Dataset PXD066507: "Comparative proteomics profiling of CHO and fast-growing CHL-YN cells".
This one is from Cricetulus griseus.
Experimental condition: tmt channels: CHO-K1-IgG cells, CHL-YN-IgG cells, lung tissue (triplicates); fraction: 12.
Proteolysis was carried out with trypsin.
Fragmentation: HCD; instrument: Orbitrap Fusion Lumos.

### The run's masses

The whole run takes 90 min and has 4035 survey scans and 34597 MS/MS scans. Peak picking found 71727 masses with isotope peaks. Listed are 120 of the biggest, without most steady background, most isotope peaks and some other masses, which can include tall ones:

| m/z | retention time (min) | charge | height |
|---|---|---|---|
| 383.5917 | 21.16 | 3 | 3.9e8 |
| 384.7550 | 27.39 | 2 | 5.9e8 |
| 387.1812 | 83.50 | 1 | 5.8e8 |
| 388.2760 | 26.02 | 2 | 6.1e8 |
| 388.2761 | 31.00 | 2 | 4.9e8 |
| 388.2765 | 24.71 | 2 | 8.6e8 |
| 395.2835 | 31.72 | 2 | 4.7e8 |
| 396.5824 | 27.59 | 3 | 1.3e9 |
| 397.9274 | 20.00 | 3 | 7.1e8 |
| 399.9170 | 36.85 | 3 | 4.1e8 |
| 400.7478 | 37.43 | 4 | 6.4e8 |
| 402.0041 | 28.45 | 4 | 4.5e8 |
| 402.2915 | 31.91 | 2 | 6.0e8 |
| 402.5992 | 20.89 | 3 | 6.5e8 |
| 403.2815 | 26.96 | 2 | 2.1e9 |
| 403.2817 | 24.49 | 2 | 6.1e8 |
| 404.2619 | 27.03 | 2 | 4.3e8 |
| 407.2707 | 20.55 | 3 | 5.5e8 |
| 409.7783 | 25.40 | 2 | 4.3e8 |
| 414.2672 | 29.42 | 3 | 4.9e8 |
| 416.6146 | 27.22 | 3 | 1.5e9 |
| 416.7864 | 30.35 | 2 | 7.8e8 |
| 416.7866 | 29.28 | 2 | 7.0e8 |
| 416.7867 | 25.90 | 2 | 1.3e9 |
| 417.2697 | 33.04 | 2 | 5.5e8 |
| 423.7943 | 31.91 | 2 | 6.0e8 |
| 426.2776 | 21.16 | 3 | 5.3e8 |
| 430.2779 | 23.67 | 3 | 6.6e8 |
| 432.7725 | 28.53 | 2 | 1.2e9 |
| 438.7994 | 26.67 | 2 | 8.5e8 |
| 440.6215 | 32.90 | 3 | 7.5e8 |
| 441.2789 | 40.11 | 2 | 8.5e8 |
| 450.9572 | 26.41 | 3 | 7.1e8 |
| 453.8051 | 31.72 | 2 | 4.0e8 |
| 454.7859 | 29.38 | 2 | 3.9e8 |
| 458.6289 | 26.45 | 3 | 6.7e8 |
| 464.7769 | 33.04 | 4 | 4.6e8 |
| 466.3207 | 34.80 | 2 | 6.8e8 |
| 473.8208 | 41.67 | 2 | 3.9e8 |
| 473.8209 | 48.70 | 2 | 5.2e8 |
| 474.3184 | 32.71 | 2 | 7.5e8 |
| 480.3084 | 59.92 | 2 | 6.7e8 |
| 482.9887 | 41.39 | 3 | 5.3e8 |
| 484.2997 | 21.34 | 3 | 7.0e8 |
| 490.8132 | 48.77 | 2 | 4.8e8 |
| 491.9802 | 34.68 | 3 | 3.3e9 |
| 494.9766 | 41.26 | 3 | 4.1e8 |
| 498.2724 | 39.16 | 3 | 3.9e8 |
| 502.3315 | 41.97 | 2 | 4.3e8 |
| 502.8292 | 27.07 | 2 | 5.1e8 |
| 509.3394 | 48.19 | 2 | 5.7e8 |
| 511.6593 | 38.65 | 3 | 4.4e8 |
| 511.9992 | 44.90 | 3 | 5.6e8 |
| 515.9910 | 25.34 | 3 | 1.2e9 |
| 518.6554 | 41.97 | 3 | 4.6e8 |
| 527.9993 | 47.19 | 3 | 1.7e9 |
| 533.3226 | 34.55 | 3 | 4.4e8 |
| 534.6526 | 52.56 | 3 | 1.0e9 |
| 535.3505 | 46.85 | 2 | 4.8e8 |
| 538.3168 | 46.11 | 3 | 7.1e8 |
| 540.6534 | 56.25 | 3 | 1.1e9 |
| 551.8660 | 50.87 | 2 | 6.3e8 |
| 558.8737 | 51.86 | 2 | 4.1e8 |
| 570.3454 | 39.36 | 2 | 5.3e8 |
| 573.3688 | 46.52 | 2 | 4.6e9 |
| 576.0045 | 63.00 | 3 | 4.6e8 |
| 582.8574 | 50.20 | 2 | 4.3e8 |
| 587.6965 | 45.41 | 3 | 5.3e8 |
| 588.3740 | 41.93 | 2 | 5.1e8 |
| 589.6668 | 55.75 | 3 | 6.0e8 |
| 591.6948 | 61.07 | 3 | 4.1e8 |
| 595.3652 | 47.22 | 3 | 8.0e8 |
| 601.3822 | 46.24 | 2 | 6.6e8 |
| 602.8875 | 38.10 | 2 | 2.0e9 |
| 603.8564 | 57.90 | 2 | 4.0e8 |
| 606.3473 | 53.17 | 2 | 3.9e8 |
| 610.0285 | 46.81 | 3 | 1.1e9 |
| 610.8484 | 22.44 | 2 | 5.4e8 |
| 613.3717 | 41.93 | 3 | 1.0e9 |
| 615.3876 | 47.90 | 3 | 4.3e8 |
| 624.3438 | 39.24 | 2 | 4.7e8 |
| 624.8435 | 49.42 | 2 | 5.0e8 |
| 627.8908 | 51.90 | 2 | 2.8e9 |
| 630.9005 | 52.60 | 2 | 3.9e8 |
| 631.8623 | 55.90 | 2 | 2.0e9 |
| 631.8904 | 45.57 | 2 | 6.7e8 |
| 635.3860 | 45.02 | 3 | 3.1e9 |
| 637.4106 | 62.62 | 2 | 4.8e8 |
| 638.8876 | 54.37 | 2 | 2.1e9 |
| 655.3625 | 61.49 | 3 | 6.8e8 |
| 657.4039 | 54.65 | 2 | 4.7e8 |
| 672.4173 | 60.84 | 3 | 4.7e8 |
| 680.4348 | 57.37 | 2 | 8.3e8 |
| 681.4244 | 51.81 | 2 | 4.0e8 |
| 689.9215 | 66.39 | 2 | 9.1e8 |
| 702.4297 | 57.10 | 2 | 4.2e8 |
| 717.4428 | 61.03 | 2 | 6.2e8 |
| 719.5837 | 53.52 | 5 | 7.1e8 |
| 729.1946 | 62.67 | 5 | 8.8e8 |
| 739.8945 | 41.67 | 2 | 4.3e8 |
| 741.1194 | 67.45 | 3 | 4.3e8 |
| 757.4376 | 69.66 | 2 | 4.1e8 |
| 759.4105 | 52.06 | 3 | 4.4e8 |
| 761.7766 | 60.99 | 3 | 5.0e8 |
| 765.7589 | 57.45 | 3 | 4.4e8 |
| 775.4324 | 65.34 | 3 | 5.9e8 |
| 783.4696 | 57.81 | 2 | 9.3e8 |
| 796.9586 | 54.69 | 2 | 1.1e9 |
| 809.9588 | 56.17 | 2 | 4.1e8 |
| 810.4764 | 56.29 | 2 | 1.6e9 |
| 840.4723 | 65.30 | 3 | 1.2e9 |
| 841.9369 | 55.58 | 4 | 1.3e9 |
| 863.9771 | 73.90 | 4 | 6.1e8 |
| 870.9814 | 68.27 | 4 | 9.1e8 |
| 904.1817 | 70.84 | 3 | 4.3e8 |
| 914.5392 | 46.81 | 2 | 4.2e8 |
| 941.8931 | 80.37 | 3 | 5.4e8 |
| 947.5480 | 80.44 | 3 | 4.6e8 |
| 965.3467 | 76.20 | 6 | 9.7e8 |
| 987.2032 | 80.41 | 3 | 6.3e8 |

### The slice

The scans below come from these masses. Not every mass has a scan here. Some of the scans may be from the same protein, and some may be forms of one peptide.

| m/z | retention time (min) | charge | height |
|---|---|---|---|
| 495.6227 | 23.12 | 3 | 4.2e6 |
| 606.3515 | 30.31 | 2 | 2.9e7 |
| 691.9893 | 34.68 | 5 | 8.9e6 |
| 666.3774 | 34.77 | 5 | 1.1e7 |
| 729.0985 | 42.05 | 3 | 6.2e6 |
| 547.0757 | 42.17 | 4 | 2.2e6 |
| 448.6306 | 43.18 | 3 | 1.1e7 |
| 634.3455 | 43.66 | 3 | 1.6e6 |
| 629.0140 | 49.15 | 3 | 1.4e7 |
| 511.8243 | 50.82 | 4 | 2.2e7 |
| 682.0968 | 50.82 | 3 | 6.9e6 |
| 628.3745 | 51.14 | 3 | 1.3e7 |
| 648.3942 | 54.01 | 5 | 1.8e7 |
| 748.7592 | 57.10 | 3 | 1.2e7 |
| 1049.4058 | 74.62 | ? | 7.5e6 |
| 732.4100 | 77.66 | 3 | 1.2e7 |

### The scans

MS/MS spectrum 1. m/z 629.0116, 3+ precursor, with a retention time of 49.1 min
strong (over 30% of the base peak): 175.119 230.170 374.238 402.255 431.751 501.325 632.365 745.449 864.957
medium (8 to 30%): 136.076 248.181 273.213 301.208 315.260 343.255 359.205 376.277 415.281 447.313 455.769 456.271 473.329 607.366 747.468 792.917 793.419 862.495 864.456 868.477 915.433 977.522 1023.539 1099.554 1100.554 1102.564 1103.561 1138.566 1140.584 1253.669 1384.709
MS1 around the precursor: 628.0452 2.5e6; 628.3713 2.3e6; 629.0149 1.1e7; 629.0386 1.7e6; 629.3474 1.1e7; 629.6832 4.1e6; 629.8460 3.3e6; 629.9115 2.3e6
Assignment: [TMT6plex]-ATVMLYDDTNK[TMT6plex]R, 99%
Assigned peaks: 136.076 immonium Y; 175.119 y1; 230.170 intact tag; 273.213 a1; 301.208 b1; 374.238 y4²⁺; 402.255 b2; 431.751 y5²⁺; 473.329 a3; 501.325 b3; 632.365 b4; 745.449 b5; 747.468 y4; 792.917 y11²⁺; 793.419 y11²⁺+i; 862.495 y5; 977.522 y6; 1023.539 b7; 1138.566 b8; 1140.584 y7; 1253.669 y8; 1384.709 y9

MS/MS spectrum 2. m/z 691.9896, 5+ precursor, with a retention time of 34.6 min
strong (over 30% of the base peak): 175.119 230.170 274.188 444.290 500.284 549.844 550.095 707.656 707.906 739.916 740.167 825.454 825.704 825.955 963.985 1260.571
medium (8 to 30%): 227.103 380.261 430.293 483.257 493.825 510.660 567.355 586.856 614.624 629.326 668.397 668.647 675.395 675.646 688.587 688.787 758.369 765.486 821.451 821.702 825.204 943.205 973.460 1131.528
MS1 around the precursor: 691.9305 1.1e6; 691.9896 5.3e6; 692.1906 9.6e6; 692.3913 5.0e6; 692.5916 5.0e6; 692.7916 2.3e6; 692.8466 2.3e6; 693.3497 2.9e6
Assignment: [TMT6plex]-K[TMT6plex]ATQVGEK[TMT6plex]PPK[TMT6plex]DESASQEEPEVR, 99%
Assigned peaks: 175.119 y1; 227.103 int(EP); 230.170 intact tag; 274.188 y2; 380.261 b3²⁺; 444.290 b4²⁺; 483.257 y4-NH3; 493.825 b5²⁺; 500.284 y4; 510.660 b8³⁺; 586.856 b7²⁺; 629.326 y5; 688.587 prec-NH3⁵⁺; 688.787 prec-NH3⁵⁺+i; 758.369 y6; 765.486 b8²⁺; 943.205 b18³⁺; 963.985 y15²⁺; 973.460 y8; 1131.528 y10; 1260.571 y11

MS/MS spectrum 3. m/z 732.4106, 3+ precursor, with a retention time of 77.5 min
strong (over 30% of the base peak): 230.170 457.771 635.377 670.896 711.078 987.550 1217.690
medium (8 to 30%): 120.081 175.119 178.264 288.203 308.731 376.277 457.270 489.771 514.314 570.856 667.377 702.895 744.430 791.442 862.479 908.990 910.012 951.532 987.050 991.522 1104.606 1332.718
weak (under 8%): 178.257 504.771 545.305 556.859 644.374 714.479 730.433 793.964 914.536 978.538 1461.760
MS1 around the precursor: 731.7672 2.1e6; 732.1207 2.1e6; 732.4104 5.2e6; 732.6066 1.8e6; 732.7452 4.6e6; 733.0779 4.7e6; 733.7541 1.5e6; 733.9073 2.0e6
Assignment: [TMT6plex]-M[Oxidation]K[TMT6plex]EDIIEAFVQELR, 99%
Assigned peaks: 120.081 immonium F; 175.119 y1; 230.170 intact tag; 288.203 y2; 489.771 b4²⁺; 545.305 y4; 644.374 y5; 667.377 b7²⁺; 702.895 b8²⁺; 711.078 prec-CH4SO³⁺; 791.442 y6; 862.479 y7; 910.012 y13²⁺; 914.536 b4-CH4SO; 978.538 b4; 991.522 y8; 1104.606 y9; 1217.690 y10; 1332.718 y11; 1461.760 y12

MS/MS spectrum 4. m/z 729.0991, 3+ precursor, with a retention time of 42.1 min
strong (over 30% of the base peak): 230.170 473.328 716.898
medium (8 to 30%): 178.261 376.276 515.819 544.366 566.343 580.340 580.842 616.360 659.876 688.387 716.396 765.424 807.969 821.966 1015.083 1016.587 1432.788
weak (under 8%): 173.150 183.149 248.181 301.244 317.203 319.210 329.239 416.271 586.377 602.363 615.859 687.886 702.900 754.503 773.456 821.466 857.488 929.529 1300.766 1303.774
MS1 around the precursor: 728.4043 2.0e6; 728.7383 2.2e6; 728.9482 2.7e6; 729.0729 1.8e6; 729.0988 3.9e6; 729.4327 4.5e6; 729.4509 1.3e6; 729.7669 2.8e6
Assignment: [TMT6plex]-VSK[TMT6plex]QEEASGGPLAPK[TMT6plex], 99%
Assigned peaks: 230.170 intact tag; 301.244 a1; 329.239 b1; 376.276 y1; 416.271 b2; 473.328 y2; 515.819 b5²⁺; 544.366 y3; 580.340 b6²⁺; 580.842 b6²⁺+i; 615.859 b7²⁺; 616.360 b7²⁺+i; 687.886 b9²⁺; 716.396 b10²⁺; 754.503 y5; 821.466 b12²⁺

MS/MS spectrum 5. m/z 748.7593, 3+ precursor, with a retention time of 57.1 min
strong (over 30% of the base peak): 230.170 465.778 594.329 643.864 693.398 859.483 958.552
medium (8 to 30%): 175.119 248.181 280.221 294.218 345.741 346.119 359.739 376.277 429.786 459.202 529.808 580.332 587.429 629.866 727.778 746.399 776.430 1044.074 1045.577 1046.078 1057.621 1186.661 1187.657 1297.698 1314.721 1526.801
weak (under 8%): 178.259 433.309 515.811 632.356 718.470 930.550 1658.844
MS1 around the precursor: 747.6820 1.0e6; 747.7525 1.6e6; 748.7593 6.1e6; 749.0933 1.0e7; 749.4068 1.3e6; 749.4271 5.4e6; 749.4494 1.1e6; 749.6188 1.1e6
Assignment: [TMT6plex]-K[TMT6plex]MPDQEVVINC[Carbamidomethyl]AIIR, 99%
Assigned peaks: 175.119 y1; 230.170 intact tag; 294.218 b1²⁺; 346.119 int(NC[Carbamidomethyl]A); 359.739 b2²⁺; 459.202 int(INC[Carbamidomethyl]A); 465.778 b4²⁺; 529.808 b5²⁺; 587.429 b1; 594.329 b6²⁺; 632.356 y5; 643.864 b7²⁺; 693.398 b8²⁺; 718.470 b2; 746.399 y6; 859.483 y7; 930.550 b4; 958.552 y8; 1057.621 y9; 1186.661 y10; 1187.657 b6; 1297.698 y11-NH3; 1314.721 y11; 1526.801 y13

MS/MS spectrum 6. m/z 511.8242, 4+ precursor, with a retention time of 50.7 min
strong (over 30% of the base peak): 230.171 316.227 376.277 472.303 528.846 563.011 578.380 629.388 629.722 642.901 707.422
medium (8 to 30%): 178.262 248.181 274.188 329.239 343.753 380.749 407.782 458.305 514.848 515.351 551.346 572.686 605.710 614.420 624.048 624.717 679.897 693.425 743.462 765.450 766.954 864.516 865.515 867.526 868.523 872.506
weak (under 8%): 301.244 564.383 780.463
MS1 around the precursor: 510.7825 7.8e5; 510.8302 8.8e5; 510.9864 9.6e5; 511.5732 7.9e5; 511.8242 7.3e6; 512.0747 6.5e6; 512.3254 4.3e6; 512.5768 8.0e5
Assignment: [TMT6plex]-VK[TMT6plex]QELVEEVRK[TMT6plex], 99%
Assigned peaks: 230.171 intact tag; 301.244 a1; 316.227 y3²⁺; 329.239 b1; 343.753 b2²⁺; 376.277 y1; 380.749 y4²⁺; 407.782 b3²⁺; 472.303 b4²⁺; 515.351 y2-NH3; 528.846 b5²⁺; 551.346 y7²⁺; 572.686 y10³⁺; 578.380 b6²⁺; 614.420 y3-NH3; 642.901 b7²⁺; 679.897 y9²⁺; 707.422 b8²⁺; 743.462 y4-NH3; 872.506 y5-NH3

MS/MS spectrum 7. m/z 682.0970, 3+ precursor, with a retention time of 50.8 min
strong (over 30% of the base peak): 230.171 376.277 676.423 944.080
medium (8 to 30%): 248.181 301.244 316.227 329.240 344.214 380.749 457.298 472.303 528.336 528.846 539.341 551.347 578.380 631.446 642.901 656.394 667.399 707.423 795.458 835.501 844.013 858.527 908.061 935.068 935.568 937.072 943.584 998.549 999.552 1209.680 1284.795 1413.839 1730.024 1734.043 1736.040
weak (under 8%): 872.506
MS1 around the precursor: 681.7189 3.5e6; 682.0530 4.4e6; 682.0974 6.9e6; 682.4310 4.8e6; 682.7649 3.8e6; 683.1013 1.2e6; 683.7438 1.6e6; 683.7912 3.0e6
Same neutral mass as scan 6, at another charge and at about the same time. Shared peaks include that scan's b5²⁺, b6²⁺, b7²⁺, b8²⁺, y1, y3²⁺, y4²⁺ and y7²⁺.
Assignment: [TMT6plex]-VK[TMT6plex]QELVEEVRK[TMT6plex], 99%
Assigned peaks: 230.171 intact tag; 301.244 a1; 316.227 y3²⁺; 329.240 b1; 376.277 y1; 380.749 y4²⁺; 472.303 b4²⁺; 528.846 b5²⁺; 551.347 y7²⁺; 578.380 b6²⁺; 631.446 y3; 642.901 b7²⁺; 676.423 prec-NH3³⁺; 707.423 b8²⁺; 858.527 y10²⁺; 872.506 y5-NH3; 1284.795 b7; 1413.839 b8
Probably mixed in: [TMT6plex]-NLAQLNDIHQQYK[TMT6plex], 3+, precursor 681.72. Ions: 457.298 b2; 528.336 b3; 539.341 y2; 656.394 b4; 667.399 y3; 795.458 y4; 998.549 b7

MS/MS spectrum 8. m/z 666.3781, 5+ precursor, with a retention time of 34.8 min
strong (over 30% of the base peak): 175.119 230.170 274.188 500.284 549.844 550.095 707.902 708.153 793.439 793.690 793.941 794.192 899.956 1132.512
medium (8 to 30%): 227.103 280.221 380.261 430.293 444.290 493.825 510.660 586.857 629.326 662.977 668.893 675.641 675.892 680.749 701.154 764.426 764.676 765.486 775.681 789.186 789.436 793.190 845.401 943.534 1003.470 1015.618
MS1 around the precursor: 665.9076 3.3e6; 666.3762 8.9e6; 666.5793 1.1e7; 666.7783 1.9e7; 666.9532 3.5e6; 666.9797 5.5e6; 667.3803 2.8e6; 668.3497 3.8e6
Assignment: [TMT6plex]-K[TMT6plex]ATQVGEK[TMT6plex]PPK[TMT6plex]DESASEEPEVR, 99%
Assigned peaks: 175.119 y1; 230.170 intact tag; 274.188 y2; 380.261 b3²⁺; 444.290 b4²⁺; 493.825 b5²⁺; 500.284 y4; 510.660 b8³⁺; 586.857 b7²⁺; 629.326 y5; 662.977 prec-NH3⁵⁺; 765.486 b8²⁺; 845.401 y7; 899.956 y14²⁺; 943.534 b18³⁺; 1003.470 y9; 1132.512 y10

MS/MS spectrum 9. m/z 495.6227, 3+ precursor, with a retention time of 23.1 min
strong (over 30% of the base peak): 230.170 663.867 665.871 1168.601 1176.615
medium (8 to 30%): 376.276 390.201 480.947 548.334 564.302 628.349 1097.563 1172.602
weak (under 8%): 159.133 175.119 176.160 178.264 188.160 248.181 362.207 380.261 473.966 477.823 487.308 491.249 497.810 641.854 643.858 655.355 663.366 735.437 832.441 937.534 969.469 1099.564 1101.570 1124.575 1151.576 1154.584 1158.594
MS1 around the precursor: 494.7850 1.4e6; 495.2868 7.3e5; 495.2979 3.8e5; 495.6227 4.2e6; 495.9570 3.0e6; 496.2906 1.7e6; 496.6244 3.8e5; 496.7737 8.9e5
Assignment: none found

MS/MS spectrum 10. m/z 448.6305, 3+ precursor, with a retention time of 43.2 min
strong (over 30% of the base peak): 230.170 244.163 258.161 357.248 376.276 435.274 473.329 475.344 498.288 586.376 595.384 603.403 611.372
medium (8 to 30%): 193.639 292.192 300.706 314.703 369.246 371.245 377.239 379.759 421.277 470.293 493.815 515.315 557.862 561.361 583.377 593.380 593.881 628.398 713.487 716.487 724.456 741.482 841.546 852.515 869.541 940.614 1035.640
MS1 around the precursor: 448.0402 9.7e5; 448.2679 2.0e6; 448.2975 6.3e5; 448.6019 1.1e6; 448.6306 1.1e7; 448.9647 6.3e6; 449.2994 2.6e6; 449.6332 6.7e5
Assignment: [TMT6plex]-REILQVK[TMT6plex], 99%
Assigned peaks: 193.639 b1²⁺; 230.170 intact tag; 258.161 b2²⁺; 314.703 b3²⁺; 371.245 b4²⁺; 376.276 y1; 435.274 b5²⁺; 475.344 y2; 498.288 b2-NH3; 515.315 b2; 586.376 y3-NH3; 603.403 y3; 611.372 b3-NH3; 628.398 b3; 713.487 a4; 716.487 y4; 724.456 b4-NH3; 741.482 b4; 841.546 a5; 852.515 b5-NH3; 869.541 b5

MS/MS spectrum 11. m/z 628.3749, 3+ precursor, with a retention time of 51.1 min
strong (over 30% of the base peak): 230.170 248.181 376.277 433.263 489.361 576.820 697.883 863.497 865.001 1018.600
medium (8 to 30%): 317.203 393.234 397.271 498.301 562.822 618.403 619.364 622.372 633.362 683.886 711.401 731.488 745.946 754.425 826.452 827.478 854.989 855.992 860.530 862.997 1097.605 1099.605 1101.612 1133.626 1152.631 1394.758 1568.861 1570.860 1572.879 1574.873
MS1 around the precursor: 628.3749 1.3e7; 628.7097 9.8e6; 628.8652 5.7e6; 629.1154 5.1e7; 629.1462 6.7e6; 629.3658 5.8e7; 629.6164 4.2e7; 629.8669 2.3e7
Assignment: [TMT6plex]-YK[TMT6plex]DGTELELK[TMT6plex], 99%
Assigned peaks: 230.170 intact tag; 376.277 y1; 393.234 b1; 433.263 b3²⁺; 489.361 y2; 576.820 b6²⁺; 618.403 y3; 622.372 prec-H2O³⁺; 633.362 b7²⁺; 697.883 b8²⁺; 731.488 y4; 745.946 y9²⁺; 754.425 b9²⁺; 860.530 y5; 1018.600 y7; 1133.626 y8; 1152.631 b6; 1394.758 b8

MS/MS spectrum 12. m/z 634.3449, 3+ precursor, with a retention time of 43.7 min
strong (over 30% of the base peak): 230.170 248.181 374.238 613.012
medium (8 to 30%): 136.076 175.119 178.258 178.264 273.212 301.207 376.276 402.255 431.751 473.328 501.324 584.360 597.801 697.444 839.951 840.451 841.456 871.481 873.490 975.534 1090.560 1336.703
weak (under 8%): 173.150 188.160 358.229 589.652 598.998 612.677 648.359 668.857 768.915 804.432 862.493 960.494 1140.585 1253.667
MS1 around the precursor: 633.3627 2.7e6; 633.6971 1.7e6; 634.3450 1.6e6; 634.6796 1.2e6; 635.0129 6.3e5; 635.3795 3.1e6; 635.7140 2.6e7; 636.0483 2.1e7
Relative to scan 1, this peptide measures about 16.00 Da heavier. The peaks in common include that scan's b2, b3, y1, y4²⁺, y5, y5²⁺, y7 and y8. Shifted by that mass: scan 1's b4 to 648.359.
Assignment: [TMT6plex]-ATVM[Oxidation]LYDDTNK[TMT6plex]R, 99%
Assigned peaks: 136.076 immonium Y; 175.119 y1; 230.170 intact tag; 273.212 a1; 301.207 b1; 374.238 y4²⁺; 402.255 b2; 431.751 y5²⁺; 473.328 a3; 501.324 b3; 584.360 b4-CH4SO; 613.012 prec-CH4SO³⁺; 648.359 b4; 697.444 b5-CH4SO; 862.493 y5; 960.494 y6-NH3; 975.534 b7-CH4SO; 1090.560 b8-CH4SO; 1140.585 y7; 1253.667 y8; 1336.703 y9-CH4SO

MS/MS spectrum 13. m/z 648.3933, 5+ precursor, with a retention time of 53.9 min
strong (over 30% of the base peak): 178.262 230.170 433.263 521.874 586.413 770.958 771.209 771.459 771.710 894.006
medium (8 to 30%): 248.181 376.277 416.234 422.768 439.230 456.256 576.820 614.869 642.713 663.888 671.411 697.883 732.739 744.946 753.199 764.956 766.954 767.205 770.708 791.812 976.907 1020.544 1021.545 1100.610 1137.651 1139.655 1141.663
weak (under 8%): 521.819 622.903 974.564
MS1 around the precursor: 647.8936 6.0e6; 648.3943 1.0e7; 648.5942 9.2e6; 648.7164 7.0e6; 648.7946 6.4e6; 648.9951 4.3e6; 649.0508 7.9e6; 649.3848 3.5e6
Against scan 11, this peptide measures about 1354.83 Da heavier. The peaks in common include that scan's b3²⁺, b6²⁺, b8²⁺ and y1.
Assignment: [TMT6plex]-YK[TMT6plex]DGTELELK[TMT6plex]ESDVK[TMT6plex]PLK[TMT6plex], 90%
Assigned peaks: 230.170 intact tag; 376.277 y1; 433.263 b3²⁺; 521.874 y5²⁺; 576.820 b6²⁺; 586.413 y3; 622.903 y7²⁺; 697.883 b8²⁺; 732.739 b13³⁺; 791.812 y15³⁺

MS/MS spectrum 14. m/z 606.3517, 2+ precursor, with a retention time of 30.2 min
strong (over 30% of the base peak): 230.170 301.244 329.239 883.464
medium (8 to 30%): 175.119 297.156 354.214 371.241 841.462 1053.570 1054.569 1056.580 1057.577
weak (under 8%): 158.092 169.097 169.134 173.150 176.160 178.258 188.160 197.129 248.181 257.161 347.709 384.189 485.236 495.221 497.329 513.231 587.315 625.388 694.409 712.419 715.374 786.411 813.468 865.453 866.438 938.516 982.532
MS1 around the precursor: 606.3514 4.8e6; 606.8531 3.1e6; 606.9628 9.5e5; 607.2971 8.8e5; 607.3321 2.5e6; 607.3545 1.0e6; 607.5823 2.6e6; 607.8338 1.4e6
Assignment: [TMT6plex]-VPAQSEPVR, 99%
Assigned peaks: 158.092 y1-NH3; 169.097 int(PA); 169.134 int(PV-CO); 175.119 y1; 197.129 int(PV); 230.170 intact tag; 257.161 y2-NH3; 297.156 int(PAQ); 301.244 a1; 329.239 b1; 354.214 y3-NH3; 371.241 y3; 384.189 int(PAQS); 497.329 b3; 513.231 int(PAQSE); 587.315 y5; 625.388 b4; 694.409 b5-H2O; 712.419 b5; 715.374 y6; 786.411 y7; 813.468 a6; 841.462 b6; 865.453 y8-H2O; 866.438 y8-NH3; 883.464 y8; 938.516 b7

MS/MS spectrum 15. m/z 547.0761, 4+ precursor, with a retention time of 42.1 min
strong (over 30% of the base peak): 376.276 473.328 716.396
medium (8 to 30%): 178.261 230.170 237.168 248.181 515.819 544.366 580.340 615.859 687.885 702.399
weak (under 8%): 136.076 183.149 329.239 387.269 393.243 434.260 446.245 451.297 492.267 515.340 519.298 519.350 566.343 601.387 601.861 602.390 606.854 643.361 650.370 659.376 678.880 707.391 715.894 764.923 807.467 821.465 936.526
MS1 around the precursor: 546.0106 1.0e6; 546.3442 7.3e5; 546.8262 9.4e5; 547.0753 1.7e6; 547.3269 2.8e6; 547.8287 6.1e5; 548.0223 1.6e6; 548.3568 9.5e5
Same neutral mass as scan 4, in a different charge state and at about the same time. Shared peaks include scan 4's b6²⁺, b7²⁺, b9²⁺, b10²⁺, b12²⁺, y1, y2 and y3.
Assignment: [TMT6plex]-VSK[TMT6plex]QEEASGGPLAPK[TMT6plex], 99%
Assigned peaks: 230.170 intact tag; 237.168 y2²⁺; 329.239 b1; 376.276 y1; 387.269 b3²⁺; 451.297 b4²⁺; 473.328 y2; 515.819 b5²⁺; 544.366 y3; 580.340 b6²⁺; 606.854 b7-H2O²⁺; 615.859 b7²⁺; 650.370 b8-H2O²⁺; 659.376 b8²⁺; 678.880 b9-H2O²⁺; 687.885 b9²⁺; 702.399 int(SK[TMT6plex]QE); 707.391 b10-H2O²⁺; 716.396 b10²⁺; 764.923 b11²⁺; 821.465 b12²⁺

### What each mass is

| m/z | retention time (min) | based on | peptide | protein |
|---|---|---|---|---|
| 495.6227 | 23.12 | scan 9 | no label | - |
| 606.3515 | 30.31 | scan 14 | [TMT6plex]-VPAQSEPVR | Vasp |
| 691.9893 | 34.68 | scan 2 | [TMT6plex]-K[TMT6plex]ATQVGEK[TMT6plex]PPK[TMT6plex]DESASQEEPEVR | Vasp |
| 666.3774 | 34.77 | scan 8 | [TMT6plex]-K[TMT6plex]ATQVGEK[TMT6plex]PPK[TMT6plex]DESASEEPEVR | a variant or close relative of Vasp |
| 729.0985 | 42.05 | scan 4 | [TMT6plex]-VSK[TMT6plex]QEEASGGPLAPK[TMT6plex] | Vasp |
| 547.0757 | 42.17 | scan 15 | [TMT6plex]-VSK[TMT6plex]QEEASGGPLAPK[TMT6plex] | Vasp |
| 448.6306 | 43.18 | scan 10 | [TMT6plex]-REILQVK[TMT6plex] | Lbr |
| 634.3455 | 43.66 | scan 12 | [TMT6plex]-ATVM[Oxidation]LYDDTNK[TMT6plex]R | Vasp |
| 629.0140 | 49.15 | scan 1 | [TMT6plex]-ATVMLYDDTNK[TMT6plex]R | Vasp |
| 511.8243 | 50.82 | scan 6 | [TMT6plex]-VK[TMT6plex]QELVEEVRK[TMT6plex] | Vasp |
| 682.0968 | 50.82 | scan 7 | [TMT6plex]-VK[TMT6plex]QELVEEVRK[TMT6plex] | Vasp |
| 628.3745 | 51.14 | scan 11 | [TMT6plex]-YK[TMT6plex]DGTELELK[TMT6plex] | Lbr |
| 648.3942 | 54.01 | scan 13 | [TMT6plex]-YK[TMT6plex]DGTELELK[TMT6plex]ESDVK[TMT6plex]PLK[TMT6plex] | Lbr |
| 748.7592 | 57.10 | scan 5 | [TMT6plex]-K[TMT6plex]MPDQEVVINC[Carbamidomethyl]AIIR | Vasp |
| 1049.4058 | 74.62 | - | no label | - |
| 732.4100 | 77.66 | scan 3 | [TMT6plex]-M[Oxidation]K[TMT6plex]EDIIEAFVQELR | Vasp |

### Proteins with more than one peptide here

- Scans 1, 2, 3, 4, 5, 6, 7, 8, 12, 14 and 15: 8 peptides of Vasodilator-stimulated phosphoprotein (Vasp, A0A9J7JY26) or of its close relatives.
- Scans 10, 11 and 13: 3 peptides of Delta(14)-sterol reductase LBR (Lbr, G3GRA0). These scans cover residues 41-58 and 113-119 of its 619 residues.